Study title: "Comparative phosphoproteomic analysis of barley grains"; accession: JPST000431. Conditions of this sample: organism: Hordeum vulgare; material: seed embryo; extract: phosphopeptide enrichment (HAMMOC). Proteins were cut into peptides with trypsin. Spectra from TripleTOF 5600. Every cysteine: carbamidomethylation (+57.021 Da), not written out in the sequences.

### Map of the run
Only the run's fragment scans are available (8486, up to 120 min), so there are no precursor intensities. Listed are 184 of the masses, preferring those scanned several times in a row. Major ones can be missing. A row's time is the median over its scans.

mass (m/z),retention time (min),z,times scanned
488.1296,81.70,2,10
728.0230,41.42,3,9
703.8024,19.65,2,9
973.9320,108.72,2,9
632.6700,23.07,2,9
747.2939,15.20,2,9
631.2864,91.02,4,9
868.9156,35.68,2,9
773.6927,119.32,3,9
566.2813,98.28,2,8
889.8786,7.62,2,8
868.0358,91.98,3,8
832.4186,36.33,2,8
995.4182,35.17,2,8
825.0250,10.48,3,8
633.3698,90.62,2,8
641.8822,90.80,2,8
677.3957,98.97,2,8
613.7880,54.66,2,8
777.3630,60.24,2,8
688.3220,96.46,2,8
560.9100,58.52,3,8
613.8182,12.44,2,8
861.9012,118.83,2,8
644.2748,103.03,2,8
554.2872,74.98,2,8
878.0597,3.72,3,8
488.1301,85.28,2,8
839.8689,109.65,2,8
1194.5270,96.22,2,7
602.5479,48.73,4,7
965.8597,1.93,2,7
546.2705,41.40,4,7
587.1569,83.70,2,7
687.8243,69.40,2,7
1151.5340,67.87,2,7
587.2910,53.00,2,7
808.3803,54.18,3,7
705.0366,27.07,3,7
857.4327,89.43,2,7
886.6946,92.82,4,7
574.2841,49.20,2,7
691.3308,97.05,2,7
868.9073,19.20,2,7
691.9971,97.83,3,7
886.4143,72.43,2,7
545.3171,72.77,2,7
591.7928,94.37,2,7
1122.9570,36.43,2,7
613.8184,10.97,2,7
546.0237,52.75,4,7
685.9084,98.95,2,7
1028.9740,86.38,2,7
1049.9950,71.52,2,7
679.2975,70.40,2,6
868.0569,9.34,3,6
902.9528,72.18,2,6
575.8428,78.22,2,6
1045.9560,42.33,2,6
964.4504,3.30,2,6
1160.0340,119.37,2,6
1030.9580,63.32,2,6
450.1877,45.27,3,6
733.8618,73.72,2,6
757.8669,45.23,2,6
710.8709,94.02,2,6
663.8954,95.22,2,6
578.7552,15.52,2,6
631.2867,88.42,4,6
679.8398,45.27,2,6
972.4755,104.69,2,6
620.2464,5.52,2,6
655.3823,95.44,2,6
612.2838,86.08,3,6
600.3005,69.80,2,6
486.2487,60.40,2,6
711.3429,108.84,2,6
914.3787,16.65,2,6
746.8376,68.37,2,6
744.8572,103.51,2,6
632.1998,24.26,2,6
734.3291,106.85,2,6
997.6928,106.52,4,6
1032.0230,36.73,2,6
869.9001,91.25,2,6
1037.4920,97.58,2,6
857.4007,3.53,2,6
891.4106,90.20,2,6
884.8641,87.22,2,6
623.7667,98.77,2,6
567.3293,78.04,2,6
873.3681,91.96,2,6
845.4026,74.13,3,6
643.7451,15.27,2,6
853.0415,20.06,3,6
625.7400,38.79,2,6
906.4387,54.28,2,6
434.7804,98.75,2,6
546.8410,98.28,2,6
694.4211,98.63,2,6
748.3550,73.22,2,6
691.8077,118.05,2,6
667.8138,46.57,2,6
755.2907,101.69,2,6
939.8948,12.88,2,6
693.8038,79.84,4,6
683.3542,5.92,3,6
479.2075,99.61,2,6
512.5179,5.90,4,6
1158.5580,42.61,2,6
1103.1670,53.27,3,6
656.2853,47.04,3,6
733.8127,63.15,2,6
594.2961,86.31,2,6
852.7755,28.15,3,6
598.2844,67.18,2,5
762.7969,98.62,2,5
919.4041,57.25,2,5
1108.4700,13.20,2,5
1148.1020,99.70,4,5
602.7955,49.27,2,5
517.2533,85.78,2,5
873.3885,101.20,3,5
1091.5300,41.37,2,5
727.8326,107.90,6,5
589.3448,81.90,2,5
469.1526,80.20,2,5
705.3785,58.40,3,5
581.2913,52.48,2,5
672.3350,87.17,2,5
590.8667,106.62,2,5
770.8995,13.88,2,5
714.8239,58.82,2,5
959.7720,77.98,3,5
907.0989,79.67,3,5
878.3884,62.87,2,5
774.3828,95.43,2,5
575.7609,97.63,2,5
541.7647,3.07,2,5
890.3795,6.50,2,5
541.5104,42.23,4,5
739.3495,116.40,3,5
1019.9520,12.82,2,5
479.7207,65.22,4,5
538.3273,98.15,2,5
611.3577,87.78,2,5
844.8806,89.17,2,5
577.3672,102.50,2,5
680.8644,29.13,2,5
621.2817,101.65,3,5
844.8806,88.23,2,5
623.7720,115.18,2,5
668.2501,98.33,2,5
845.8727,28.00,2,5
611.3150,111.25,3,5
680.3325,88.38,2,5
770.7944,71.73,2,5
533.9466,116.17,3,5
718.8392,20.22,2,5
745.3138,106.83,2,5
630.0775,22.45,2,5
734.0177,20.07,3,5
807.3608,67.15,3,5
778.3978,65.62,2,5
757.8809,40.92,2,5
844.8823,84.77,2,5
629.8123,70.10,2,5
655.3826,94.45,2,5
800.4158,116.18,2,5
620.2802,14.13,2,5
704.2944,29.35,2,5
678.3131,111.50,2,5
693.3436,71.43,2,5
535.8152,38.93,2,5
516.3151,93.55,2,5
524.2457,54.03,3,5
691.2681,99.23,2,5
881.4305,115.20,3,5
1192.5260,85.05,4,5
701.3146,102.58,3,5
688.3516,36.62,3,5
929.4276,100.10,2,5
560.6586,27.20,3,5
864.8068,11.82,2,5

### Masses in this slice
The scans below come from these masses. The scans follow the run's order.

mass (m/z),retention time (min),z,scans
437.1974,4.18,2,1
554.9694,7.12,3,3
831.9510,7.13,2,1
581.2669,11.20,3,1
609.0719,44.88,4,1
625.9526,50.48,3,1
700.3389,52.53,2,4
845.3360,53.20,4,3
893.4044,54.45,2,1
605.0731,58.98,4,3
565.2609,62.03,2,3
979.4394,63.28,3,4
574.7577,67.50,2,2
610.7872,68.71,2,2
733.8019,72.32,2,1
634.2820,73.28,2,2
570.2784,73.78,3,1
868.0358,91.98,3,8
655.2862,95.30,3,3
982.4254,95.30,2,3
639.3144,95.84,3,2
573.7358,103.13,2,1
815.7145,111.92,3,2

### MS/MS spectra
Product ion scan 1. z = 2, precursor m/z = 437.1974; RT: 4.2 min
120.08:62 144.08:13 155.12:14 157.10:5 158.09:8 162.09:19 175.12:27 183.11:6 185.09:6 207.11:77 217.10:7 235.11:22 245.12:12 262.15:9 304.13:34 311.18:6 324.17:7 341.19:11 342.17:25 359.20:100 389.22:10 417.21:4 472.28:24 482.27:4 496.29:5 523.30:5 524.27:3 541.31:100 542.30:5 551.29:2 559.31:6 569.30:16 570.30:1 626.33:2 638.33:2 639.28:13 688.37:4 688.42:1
Labelled peaks:
y1 175.12
y2 262.15
y3 359.20
y4 472.28
y5 639.28
b2 235.11
y1-NH3 158.09
y2-NH3 245.12
y3-H2O 341.19
y3-NH3 342.17
y5-H3PO4 541.31
y6-H3PO4 688.37
b2-H2O 217.10
b3-H3PO4 304.13
b4-H3PO4 417.21
a2 207.11
internal PS 185.09
imm. F 120.08
Best candidate: SFS[Phospho]IPSR
Assignment confidence: very high, 99%
Could also be: none close

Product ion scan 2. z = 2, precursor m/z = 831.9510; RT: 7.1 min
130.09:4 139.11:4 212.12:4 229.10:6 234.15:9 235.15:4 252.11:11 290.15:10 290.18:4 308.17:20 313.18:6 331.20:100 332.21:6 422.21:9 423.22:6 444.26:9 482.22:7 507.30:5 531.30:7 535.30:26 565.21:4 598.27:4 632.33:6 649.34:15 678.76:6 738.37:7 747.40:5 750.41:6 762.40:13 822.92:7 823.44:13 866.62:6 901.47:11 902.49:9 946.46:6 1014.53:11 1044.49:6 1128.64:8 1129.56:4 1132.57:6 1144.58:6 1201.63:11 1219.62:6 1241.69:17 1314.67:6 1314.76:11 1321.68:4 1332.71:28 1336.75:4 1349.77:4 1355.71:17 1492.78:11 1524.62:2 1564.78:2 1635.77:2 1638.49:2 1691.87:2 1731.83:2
Labelled peaks:
y3 331.20
y5 531.30
y9 901.47
y12 1241.69
y13 1355.71
y14 1492.78
b3 308.17
b4 422.21
b5 535.30
b6 649.34
b11 1132.57
b12 1219.62
b13 1332.71
y3-H2O 313.18
b12-H2O 1201.63
b13-H2O 1314.67
a5 507.30
precursor-NH3++ 823.44
Best candidate: GIHNLNLNNAASIPSK
Assignment confidence: very high, 99%
Could also be: none close

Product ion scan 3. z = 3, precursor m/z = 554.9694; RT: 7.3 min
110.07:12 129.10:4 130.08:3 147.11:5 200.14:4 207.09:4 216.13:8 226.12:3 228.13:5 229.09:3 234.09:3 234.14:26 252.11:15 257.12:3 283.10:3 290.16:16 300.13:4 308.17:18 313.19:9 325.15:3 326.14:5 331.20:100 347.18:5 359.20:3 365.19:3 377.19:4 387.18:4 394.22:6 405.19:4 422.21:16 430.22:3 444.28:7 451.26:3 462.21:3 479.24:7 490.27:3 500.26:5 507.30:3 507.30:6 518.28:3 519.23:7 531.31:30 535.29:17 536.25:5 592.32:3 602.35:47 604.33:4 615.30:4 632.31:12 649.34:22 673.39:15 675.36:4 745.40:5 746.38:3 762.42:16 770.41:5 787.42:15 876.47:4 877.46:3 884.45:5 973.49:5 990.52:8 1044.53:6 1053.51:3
The same neutral mass as scan 2, at another charge and at about the same time. The peaks in common include that scan's b3, b4, b5, b6, y3 and y5.
Labelled peaks:
y1 147.11
y2 234.14
y3 331.20
y4 444.28
y5 531.31
y6 602.35
y7 673.39
y8 787.42
y8++ 394.22
b3 308.17
b4 422.21
b5 535.29
b6 649.34
b7 762.42
b8 876.47
b9 990.52
y1-H2O 129.10
y1-NH3 130.08
y2-H2O 216.13
y3-H2O 313.19
y8-NH3 770.41
y9-NH3 884.45
b3-H2O 290.16
b4-NH3 405.19
b5-NH3 518.28
b6-NH3 632.31
b7-NH3 745.40
b8-NH3++ 430.22
b9-NH3 973.49
b10-NH3 1044.53
a5 507.30
internal NL-CO 200.14
internal NL 228.13
internal NN 229.09
internal HN 252.11
internal NAA 257.12
imm. H 110.07
Best candidate: GIHNLNLNNAASIPSK
Assignment confidence: very high, 99%
Could also be: none close

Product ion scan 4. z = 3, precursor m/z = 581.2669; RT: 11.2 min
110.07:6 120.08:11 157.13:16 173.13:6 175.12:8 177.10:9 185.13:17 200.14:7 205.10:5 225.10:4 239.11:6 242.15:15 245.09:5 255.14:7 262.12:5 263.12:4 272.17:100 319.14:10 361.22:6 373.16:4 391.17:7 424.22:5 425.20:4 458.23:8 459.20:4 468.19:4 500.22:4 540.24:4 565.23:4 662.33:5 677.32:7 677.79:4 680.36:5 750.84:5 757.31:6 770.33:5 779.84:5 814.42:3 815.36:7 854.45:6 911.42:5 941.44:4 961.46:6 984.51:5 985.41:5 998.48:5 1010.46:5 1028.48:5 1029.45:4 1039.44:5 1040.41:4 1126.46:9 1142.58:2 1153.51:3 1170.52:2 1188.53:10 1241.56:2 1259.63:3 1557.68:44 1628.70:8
Labelled peaks:
y1 175.12
y2 272.17
y9 1039.44
y10 1126.46
y14 1557.68
y15 1628.70
b2 185.13
b3 242.15
y2-NH3 255.14
y6-H3PO4 680.36
y9-H3PO4 941.44
y10-H3PO4 1028.48
y14-H2O++ 770.33
a2 157.13
internal GF-CO 177.10
internal GF 205.10
internal HT 239.11
internal FN 262.12
imm. H 110.07
imm. F 120.08
Best candidate: LAGFNLSSSSHTST[Phospho]PR
Assignment confidence: low, 50%
Could also be: LAGFNLSSSSHTS[Phospho]TPR - very low, 15%; LAGFNLSSSSHT[Phospho]STPR - very low, 15%; LAGFNLSSSS[Phospho]HTSTPR - very low, 5%
Too few site-determining ions to place the modification firmly.

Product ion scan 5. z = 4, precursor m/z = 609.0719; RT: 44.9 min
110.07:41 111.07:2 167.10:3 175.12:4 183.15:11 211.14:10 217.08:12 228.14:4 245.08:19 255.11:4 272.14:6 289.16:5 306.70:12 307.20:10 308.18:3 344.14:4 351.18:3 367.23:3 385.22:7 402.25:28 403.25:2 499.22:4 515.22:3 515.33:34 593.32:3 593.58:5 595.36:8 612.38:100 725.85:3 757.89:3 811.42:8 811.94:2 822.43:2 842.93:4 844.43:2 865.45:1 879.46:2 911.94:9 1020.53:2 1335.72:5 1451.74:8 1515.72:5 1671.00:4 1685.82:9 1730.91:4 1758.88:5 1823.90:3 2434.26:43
Labelled peaks:
y1 175.12
y2 289.16
y3 402.25
y4 515.33
y5 612.38
y5++ 306.70
y8+++ 307.20
b2 245.08
b3 344.14
b13++ 757.89
b15++ 842.93
y2-NH3 272.14
y3-NH3 385.22
y5-NH3 595.36
b12-CH4SO 1335.72
a2 217.08
internal LN 228.14
imm. H 110.07
imm. H iso1 111.07
Best candidate: DEVASM[Oxidation]DRRPLLDLGHPLLNR
Assignment confidence: high, 90%
Could also be: none close

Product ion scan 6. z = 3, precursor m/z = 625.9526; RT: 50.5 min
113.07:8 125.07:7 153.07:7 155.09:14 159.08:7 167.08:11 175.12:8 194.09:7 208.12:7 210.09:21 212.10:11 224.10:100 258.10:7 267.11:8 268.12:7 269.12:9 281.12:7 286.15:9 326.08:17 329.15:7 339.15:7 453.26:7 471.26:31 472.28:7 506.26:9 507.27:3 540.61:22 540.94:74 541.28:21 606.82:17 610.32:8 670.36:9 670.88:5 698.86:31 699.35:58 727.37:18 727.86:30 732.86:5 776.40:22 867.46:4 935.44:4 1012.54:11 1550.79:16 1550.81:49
Labelled peaks:
y1 175.12
y5 471.26
y14++ 698.86
y15++ 727.37
y16 1550.79
b2 159.08
b3 326.08
y3-NH3 286.15
Best candidate: ASS[Phospho]PGGGAAEQQQRPAAGR
Assignment confidence: high, 85%
Could also be: none close

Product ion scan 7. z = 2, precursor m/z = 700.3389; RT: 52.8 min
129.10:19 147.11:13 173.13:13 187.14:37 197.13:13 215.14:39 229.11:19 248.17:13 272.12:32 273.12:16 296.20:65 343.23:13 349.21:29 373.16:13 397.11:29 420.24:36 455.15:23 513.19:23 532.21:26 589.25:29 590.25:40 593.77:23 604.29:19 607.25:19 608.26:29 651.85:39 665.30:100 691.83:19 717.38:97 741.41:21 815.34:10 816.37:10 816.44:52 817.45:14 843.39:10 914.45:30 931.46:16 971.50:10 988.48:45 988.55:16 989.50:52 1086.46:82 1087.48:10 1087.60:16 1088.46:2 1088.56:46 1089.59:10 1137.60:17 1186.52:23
Labelled peaks:
y1 147.11
y3 349.21
y4 420.24
y7 815.34
y10 1086.46
y6-H3PO4 604.29
y7-H3PO4 717.38
y8-H3PO4 816.44
y9-H3PO4 931.46
y10-H3PO4 988.48
b2-H2O 197.13
b3-H2O 296.20
a2 187.14
precursor-NH3++ 691.83
internal VGD 272.12
Best candidate: ITVGDVLS[Phospho]DATTK
Assignment confidence: very high, 99%
Could also be: none close

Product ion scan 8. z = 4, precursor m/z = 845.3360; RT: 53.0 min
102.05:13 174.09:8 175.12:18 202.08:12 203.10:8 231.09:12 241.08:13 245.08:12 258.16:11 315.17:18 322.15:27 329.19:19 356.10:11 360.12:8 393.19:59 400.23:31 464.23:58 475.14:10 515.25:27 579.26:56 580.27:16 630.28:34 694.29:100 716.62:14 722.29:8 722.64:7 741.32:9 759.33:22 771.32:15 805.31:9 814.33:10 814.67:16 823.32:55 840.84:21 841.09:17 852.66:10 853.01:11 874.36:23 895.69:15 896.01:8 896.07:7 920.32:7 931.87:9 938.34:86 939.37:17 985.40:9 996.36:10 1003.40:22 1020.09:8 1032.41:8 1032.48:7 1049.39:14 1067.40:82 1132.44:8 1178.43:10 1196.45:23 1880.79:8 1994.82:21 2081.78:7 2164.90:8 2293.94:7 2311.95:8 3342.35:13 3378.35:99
Labelled peaks:
y1 175.12
y2 322.15
y3 393.19
y4 464.23
y5 579.26
y6 694.29
y7 823.32
y8 938.34
y9 1067.40
y10 1196.45
b2 202.08
b3 315.17
b6 580.27
b19 1880.79
b20 1994.82
b23 2311.95
b23+++ 771.32
b24+++ 814.33
b25+++ 852.66
b26+++ 895.69
y2-CH4SO 258.16
y3-CH4SO 329.19
y4-CH4SO 400.23
y7-CH4SO 759.33
y7-H2O 805.31
y8-CH4SO 874.36
y8-H2O 920.32
y9-CH4SO 1003.40
y9-H2O 1049.39
y10-CH4SO 1132.44
y10-H2O 1178.43
b19-H2O++ 931.87
b21-H2O++ 1032.41
b22-H2O 2164.90
b23-H2O 2293.94
a2 174.09
precursor-H2O++++ 840.84
precursor-NH3++++ 841.09
precursor 3378.35
internal ED 245.08
Best candidate: NSIAGHGHDHDHGQDTGGSNSTEEDEDDAAM[Oxidation]R
Assignment confidence: high, 90%
Could also be: none close

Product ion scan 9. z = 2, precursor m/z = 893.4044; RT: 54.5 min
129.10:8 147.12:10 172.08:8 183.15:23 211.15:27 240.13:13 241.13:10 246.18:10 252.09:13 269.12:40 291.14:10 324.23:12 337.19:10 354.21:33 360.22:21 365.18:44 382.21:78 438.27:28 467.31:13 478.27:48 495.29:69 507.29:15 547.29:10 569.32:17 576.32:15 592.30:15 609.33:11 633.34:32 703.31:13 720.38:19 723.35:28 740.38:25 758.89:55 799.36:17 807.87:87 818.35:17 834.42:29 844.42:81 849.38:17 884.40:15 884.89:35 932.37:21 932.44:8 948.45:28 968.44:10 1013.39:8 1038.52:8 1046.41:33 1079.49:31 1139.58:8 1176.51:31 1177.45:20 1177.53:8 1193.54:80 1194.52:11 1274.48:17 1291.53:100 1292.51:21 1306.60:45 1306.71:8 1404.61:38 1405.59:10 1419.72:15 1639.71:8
Labelled peaks:
y2 246.18
y3 360.22
y4 507.29
y7 818.35
y11 1291.53
y12 1404.61
y14++ 807.87
b3 269.12
b4 382.21
b5 495.29
b6 609.33
b7 740.38
b15 1639.71
y5-H3PO4 576.32
y6-H3PO4 633.34
y7-H3PO4 720.38
y8-H3PO4 834.42
y9-H3PO4 948.45
y10-H3PO4 1079.49
y11-H3PO4 1193.54
y11-NH3 1274.48
y12-H3PO4 1306.60
y13-H3PO4 1419.72
y14-H3PO4++ 758.89
y14-NH3++ 799.36
b3-NH3 252.09
b4-NH3 365.18
b5-NH3 478.27
b6-NH3 592.30
b7-NH3 723.35
a3 241.13
a4 354.21
precursor-H3PO4++ 844.42
precursor-H2O++ 884.40
precursor-NH3++ 884.89
internal PL-CO 183.15
internal PL 211.15
internal PLI 324.23
internal NPLI 438.27
internal PLINM 569.32
Best candidate: GNPLINMNNSGS[Phospho]FNVK
Assignment confidence: high, 95%
Could also be: none close

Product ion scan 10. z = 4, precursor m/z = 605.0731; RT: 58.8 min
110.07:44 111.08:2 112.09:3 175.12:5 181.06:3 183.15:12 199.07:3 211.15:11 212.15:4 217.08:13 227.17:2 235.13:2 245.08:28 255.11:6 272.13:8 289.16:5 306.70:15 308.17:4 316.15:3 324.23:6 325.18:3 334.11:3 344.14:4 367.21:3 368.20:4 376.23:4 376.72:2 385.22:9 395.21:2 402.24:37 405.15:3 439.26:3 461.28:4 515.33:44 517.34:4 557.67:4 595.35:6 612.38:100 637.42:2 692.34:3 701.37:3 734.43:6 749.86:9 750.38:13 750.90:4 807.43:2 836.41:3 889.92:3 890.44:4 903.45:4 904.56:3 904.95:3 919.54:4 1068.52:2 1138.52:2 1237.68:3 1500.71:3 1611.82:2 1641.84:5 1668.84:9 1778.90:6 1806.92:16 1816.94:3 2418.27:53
Compared with scan 5, this peptide measures about 16.00 Da lighter. Recurring here: that scan's b2, b3, y1, y2, y3, y4, y5 and y5++.
Labelled peaks:
y1 175.12
y2 289.16
y3 402.24
y4 515.33
y5 612.38
y5++ 306.70
y8 919.54
b2 245.08
b3 344.14
b12++ 692.34
b13++ 749.86
b14 1611.82
b15 1668.84
b16++ 903.45
y2-NH3 272.13
y3-NH3 385.22
y5-NH3 595.35
a2 217.08
a3 316.15
internal LL 227.17
internal PLL 324.23
internal SMD 334.11
internal ASMD 405.15
internal HPLL 461.28
imm. H 110.07
Best candidate: DEVASMDRRPLLDLGHPLLNR
Assignment confidence: very high, 99%
Could also be: none close

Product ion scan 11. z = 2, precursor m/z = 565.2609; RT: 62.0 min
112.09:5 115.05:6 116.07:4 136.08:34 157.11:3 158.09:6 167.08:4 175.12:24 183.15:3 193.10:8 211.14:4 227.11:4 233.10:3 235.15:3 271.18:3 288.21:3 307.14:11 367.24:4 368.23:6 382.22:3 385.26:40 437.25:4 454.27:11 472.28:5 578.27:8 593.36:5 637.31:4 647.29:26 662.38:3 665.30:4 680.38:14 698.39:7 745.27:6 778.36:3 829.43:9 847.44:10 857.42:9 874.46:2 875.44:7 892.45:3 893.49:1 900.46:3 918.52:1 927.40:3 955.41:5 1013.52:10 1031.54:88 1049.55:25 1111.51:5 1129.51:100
Labelled peaks:
y1 175.12
y2 288.21
y3 385.26
b2 115.05
b6 578.27
b7 745.27
b9 955.41
y1-NH3 158.09
y2-NH3 271.18
y3-H2O 367.24
y3-NH3 368.23
y4-H3PO4 454.27
y6-NH3 778.36
b7-H3PO4 647.29
b9-H3PO4 857.42
precursor 1129.51
imm. R-NH3 112.09
imm. Y 136.08
Best candidate: GGGYSRS[Phospho]PLR
Assignment confidence: very high, 98%
Could also be: none close

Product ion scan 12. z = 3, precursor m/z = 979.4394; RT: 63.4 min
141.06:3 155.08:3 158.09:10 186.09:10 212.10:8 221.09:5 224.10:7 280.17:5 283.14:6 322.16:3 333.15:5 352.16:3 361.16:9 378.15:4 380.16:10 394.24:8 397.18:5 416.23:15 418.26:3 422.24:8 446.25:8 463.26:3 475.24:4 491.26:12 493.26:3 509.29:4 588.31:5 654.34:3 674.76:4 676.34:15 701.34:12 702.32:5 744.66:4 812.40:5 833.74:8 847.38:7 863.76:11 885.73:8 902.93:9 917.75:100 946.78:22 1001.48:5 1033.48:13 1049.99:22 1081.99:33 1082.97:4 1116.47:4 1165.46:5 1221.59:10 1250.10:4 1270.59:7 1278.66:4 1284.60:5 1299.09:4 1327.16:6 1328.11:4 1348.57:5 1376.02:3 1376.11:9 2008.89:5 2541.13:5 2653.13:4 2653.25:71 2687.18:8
Labelled peaks:
y7 701.34
y14 1348.57
y20 2008.89
y21++ 1033.48
y22++ 1081.99
y25++ 1270.59
y26++ 1299.09
y28++ 1376.11
y28+++ 917.75
b2 186.09
b3 283.14
b5 397.18
y22-CH4SO++ 1049.99
y25-H3PO4++ 1221.59
y26-H3PO4++ 1250.10
y28-H3PO4 2653.25
b4-H2O 322.16
b5-NH3 380.16
b8-H3PO4 676.34
a2 158.09
precursor-H3PO4+++ 946.78
internal PGGPL 422.24
Best candidate: NAPGGPLS[Phospho]PGGFSVNRPGTGGMM[Oxidation]PGM[Oxidation]PGAR
Assignment confidence: very low, 30%
Could also be: NAPGGPLS[Phospho]PGGFSVNRPGTGGM[Oxidation]MPGM[Oxidation]PGAR - very low, 25%; NAPGGPLS[Phospho]PGGFSVNRPGTGGMM[Oxidation]PGMP[Oxidation]GAR - very low, 15%; NAPGGPLS[Phospho]PGGFSVNRPGTGGM[Oxidation]MPGMP[Oxidation]GAR - very low, 15%
Too few site-determining ions to place the modification firmly.

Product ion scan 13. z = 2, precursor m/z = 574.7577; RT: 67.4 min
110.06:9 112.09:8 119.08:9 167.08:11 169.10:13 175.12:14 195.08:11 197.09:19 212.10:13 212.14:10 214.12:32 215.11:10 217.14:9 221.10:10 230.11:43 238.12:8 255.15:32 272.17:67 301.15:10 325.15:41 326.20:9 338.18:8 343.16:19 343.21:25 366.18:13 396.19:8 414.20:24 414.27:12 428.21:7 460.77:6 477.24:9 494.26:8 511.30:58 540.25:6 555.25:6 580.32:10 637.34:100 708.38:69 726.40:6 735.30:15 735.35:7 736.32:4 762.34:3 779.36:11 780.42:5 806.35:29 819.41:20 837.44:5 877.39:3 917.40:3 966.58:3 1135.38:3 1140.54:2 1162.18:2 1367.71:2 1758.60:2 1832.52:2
Labelled peaks:
y1 175.12
y2 272.17
y3 343.21
y5 511.30
y8 806.35
b2 215.11
b3 343.16
b4 414.20
y2-NH3 255.15
y6-H3PO4 580.32
y7-H3PO4 637.34
y8-H3PO4 708.38
y9-NH3 917.40
b2-H2O 197.09
b3-H2O 325.15
b4-H2O 396.19
b6-H3PO4 540.25
b9-H3PO4 779.36
internal TQ-H2O 212.10
internal TQ 230.11
imm. R-NH3 112.09
Best candidate: [Acetyl]-ATQAGS[Phospho]PAAPR
Assignment confidence: very high, 99%
Could also be: none close

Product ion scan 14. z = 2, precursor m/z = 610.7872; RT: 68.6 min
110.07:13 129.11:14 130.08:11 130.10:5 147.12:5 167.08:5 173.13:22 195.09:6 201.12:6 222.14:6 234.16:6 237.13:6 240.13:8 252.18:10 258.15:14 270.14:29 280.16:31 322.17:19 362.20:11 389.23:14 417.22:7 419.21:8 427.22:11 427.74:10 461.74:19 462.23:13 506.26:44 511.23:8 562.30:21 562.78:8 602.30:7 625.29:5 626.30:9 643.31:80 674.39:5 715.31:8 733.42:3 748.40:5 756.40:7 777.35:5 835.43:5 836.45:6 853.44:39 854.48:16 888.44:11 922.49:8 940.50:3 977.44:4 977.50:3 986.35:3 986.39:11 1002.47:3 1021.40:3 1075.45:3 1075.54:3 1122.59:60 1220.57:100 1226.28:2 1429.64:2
Labelled peaks:
y1 147.12
y5 506.26
y6 643.31
y6++ 322.17
y7 756.40
y8 853.44
b2 201.12
b6 715.31
y1-NH3 130.08
y2-NH3 258.15
y9-H3PO4++ 461.74
b3-H3PO4 270.14
a2 173.13
precursor 1220.57
imm. H 110.07
Best candidate: SLS[Phospho]PLHGSSQK
Assignment confidence: very high, 99%
Could also be: none close

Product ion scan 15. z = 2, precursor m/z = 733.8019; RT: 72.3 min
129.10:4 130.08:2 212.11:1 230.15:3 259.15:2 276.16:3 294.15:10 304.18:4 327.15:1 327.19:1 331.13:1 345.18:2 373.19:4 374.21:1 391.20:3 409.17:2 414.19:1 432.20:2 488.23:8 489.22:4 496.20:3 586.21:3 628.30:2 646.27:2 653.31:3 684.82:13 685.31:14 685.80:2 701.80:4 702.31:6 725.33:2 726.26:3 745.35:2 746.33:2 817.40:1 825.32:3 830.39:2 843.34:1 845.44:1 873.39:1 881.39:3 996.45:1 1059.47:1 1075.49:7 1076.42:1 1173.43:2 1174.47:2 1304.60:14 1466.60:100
Labelled peaks:
y2 294.15
y3 409.17
y4 496.20
y8 881.39
y9 996.45
b2 304.18
b4 586.21
b7 843.34
y1-H2O 129.10
y1-NH3 130.08
y8-CH4SO 817.40
y8-H2O++ 432.20
b4-H3PO4 488.23
b6-H2O 726.26
b7-H3PO4 745.35
b7-H2O 825.32
b7-H3PO4++ 373.19
b10-H3PO4 1075.49
precursor-H3PO4++ 684.82
precursor-CH4SO++ 701.80
precursor 1466.60
internal QSD 331.13
Best candidate: RFS[Phospho]DASVQSDM[Oxidation]K
Assignment confidence: very high, 99%
Could also be: none close

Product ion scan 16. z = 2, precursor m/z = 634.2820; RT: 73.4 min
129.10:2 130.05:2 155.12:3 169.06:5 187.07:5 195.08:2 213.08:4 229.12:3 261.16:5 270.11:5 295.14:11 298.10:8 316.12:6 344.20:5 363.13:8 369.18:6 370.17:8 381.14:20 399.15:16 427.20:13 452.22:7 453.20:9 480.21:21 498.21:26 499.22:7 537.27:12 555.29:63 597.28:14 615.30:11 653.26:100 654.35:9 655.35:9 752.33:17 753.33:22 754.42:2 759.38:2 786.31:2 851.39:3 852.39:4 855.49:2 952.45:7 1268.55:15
Labelled peaks:
y3 261.16
y7 653.26
y8 752.33
y9 851.39
y10 952.45
b2 187.07
b3 316.12
b6 615.30
y1-H2O 129.10
y4-H3PO4 344.20
y7-H3PO4 555.29
y8-H3PO4 654.35
b2-H2O 169.06
b3-H2O 298.10
b4-H2O 399.15
b5-H2O 498.21
b6-H2O 597.28
Best candidate: EGETVVPGGT[Phospho]GGK
Assignment confidence: very high, 99%
Could also be: none close

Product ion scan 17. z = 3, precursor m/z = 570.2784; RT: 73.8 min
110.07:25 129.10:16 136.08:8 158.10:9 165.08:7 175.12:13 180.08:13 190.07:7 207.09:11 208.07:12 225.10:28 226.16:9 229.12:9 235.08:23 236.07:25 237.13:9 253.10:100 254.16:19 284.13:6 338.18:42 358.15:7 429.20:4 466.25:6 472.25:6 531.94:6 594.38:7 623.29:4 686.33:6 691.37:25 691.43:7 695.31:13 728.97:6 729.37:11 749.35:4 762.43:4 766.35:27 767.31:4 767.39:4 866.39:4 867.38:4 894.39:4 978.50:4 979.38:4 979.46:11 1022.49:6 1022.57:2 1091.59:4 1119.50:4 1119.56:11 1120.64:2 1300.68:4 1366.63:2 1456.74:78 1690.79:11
Labelled peaks:
y2 338.18
y5 695.31
y6 766.35
y12 1456.74
b2 253.10
b12++ 686.33
b2-H2O 235.08
a2 225.10
internal PDA 284.13
imm. H 110.07
imm. Y 136.08
Best candidate: DHPKPRPDAPMEYR
Assignment confidence: high, 90%
Could also be: none close

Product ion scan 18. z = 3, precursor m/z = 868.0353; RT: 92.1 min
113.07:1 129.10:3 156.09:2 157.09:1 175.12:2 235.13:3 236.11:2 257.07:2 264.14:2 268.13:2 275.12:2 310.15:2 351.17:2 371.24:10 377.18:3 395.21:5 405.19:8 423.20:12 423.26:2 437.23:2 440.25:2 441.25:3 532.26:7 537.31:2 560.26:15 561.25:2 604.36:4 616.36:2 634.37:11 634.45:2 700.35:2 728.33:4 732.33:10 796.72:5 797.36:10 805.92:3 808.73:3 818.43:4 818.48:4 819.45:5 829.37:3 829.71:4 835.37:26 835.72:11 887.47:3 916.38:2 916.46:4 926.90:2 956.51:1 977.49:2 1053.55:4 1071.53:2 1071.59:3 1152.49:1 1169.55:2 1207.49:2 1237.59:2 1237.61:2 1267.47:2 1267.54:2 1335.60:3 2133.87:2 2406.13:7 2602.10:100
Labelled peaks: no ion series assigned
Best candidate: no confident match

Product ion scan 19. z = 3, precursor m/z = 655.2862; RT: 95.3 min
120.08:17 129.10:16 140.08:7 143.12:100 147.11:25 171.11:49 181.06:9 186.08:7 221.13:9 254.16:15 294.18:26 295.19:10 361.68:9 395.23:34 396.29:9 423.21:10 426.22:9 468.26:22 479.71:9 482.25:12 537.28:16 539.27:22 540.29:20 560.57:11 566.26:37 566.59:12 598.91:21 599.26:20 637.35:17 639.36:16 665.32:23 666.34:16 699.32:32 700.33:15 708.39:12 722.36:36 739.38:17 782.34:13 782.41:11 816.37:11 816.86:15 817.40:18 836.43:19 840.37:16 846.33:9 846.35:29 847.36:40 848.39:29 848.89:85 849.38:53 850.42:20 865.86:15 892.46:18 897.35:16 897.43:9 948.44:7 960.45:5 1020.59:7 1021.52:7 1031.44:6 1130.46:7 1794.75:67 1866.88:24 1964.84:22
Labelled peaks:
y1 147.11
y2 294.18
y3 395.23
y4 482.25
y5 539.27
y6 699.32
y7 846.35
y9 1031.44
b2 171.11
y1-H2O 129.10
y15-H3PO4++ 848.39
b9-H3PO4 892.46
a2 143.12
imm. F 120.08
Best candidate: AVPRVDS[Phospho]QGQM[Oxidation]CGSTFK
Assignment confidence: very high, 99%
Could also be: none close

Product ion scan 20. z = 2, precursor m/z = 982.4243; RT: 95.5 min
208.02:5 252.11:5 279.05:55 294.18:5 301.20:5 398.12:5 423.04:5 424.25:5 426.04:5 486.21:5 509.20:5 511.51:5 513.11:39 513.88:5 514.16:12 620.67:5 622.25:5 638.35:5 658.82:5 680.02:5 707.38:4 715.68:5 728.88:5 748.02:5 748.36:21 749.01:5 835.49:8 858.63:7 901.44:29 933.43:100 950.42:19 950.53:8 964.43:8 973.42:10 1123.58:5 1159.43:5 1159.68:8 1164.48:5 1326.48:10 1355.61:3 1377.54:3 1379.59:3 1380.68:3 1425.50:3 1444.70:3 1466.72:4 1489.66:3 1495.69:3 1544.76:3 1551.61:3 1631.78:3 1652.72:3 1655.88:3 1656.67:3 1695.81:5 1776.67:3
Labelled peaks:
y2 294.18
y11 1326.48
b6 638.35
b8 933.43
b7-H3PO4 707.38
b14-H2O 1551.61
precursor-CH4SO++ 950.42
precursor-H2O++ 973.42
Best candidate: AVPRVDS[Phospho]QGQM[Oxidation]CGSTFK
Assignment confidence: low, 50%
Could also be: AVPRVDSQGQM[Oxidation]CGST[Phospho]FK - very low, 25%; AVPRVDSQGQM[Oxidation]CGS[Phospho]TFK - very low, 10%
Too few site-determining ions to place the modification firmly.

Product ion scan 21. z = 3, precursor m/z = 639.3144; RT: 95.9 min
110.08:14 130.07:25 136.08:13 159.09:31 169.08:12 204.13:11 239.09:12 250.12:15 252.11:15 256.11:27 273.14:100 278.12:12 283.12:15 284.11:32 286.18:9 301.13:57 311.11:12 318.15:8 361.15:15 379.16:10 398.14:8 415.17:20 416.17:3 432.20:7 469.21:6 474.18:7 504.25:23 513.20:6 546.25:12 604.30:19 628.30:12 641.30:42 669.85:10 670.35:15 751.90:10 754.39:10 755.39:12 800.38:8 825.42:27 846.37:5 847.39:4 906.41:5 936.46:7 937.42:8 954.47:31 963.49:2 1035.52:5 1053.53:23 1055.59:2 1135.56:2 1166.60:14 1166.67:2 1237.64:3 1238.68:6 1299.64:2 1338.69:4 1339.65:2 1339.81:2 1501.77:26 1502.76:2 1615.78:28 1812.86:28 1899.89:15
Labelled peaks:
y2 204.13
y5 504.25
y6 641.30
y7 754.39
y8 825.42
y9 954.47
y10 1053.53
y11 1166.60
y12 1237.64
y13 1338.69
y13++ 669.85
y14 1501.77
y15 1615.78
b2 301.13
b3 415.17
y9-H2O 936.46
y9-NH3 937.42
y10-H2O 1035.52
b2-H2O 283.12
b2-NH3 284.11
b3-NH3 398.14
b7-NH3 846.37
a2 273.14
internal NYT-H2O 361.15
internal NYT 379.16
imm. Y 136.08
imm. W 159.09
Best candidate: NWNYTALVEAIHNGEGK
Assignment confidence: very high, 99%
Could also be: none close

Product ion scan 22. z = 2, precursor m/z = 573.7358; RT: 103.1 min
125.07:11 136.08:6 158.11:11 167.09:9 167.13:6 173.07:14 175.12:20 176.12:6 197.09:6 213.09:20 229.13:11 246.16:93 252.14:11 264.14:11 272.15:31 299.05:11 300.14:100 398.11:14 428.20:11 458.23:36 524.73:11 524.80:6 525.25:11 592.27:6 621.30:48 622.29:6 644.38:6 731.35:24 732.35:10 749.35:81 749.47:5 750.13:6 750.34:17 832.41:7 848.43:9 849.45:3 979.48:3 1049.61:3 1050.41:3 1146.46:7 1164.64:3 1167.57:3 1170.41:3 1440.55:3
Labelled peaks:
y1 175.12
y2 246.16
y4 458.23
y5 621.30
y6 749.35
y7 848.43
y8 979.48
b2 299.05
b3 398.11
y6-H2O 731.35
b3-H3PO4 300.14
b4-H3PO4 428.20
internal PD 213.09
imm. Y 136.08
Best candidate: S[Phospho]MVQYPDAR
Assignment confidence: very high, 99%
Could also be: none close

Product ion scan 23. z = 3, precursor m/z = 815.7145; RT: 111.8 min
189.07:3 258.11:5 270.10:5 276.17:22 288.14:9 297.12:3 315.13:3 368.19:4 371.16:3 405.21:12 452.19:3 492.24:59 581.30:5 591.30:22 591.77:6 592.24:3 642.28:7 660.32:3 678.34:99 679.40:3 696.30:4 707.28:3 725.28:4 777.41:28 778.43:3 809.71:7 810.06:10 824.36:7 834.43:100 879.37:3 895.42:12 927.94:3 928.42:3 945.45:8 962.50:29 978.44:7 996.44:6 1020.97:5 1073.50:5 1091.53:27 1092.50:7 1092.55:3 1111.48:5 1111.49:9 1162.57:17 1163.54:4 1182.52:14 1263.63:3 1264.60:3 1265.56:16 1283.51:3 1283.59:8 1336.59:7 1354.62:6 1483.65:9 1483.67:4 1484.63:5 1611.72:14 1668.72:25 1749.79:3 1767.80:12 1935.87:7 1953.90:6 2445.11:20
Labelled peaks:
y2 276.17
y3 405.21
y4 492.24
y5 591.30
y6 678.34
y7 777.41
y8 834.43
y9 962.50
y10 1091.53
y11 1162.57
y12 1263.63
y17 1749.79
b2 189.07
b3 288.14
b6 581.30
b8 824.36
b9 895.42
b10 996.44
b11 1111.48
b12 1182.52
b12++ 591.77
b13 1283.59
b13++ 642.28
b14 1354.62
b15 1483.65
b16 1611.72
b17 1668.72
b18 1767.80
b20 1953.90
b21++ 1020.97
y9-NH3 945.45
b10-H2O 978.44
b13-H2O 1265.56
b14-H2O 1336.59
b20-H2O 1935.87
precursor-H2O+++ 809.71
internal EQ 258.11
internal DQA 315.13
Best candidate: MGVVGHDQATDATAEQGVSVSETR
Assignment confidence: very high, 99%
Could also be: none close

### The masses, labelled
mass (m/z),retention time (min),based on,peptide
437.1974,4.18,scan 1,SFS[Phospho]IPSR
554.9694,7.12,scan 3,GIHNLNLNNAASIPSK
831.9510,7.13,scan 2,GIHNLNLNNAASIPSK
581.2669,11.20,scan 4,LAGFNLSSSSHTST[Phospho]PR (site uncertain)
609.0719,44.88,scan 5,DEVASM[Oxidation]DRRPLLDLGHPLLNR
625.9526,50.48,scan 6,ASS[Phospho]PGGGAAEQQQRPAAGR
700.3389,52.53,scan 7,ITVGDVLS[Phospho]DATTK
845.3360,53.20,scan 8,NSIAGHGHDHDHGQDTGGSNSTEEDEDDAAM[Oxidation]R
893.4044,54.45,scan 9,GNPLINMNNSGS[Phospho]FNVK
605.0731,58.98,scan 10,DEVASMDRRPLLDLGHPLLNR
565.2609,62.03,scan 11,GGGYSRS[Phospho]PLR
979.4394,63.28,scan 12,NAPGGPLS[Phospho]PGGFSVNRPGTGGMM[Oxidation]PGM[Oxidation]PGAR (site uncertain)
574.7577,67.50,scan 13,[Acetyl]-ATQAGS[Phospho]PAAPR
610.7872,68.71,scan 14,SLS[Phospho]PLHGSSQK
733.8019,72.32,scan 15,RFS[Phospho]DASVQSDM[Oxidation]K
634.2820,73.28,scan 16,EGETVVPGGT[Phospho]GGK
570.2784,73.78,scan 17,DHPKPRPDAPMEYR
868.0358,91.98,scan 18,unlabelled
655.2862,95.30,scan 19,AVPRVDS[Phospho]QGQM[Oxidation]CGSTFK
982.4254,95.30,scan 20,AVPRVDS[Phospho]QGQM[Oxidation]CGSTFK (site uncertain)
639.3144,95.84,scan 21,NWNYTALVEAIHNGEGK
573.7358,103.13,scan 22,S[Phospho]MVQYPDAR
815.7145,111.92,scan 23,MGVVGHDQATDATAEQGVSVSETR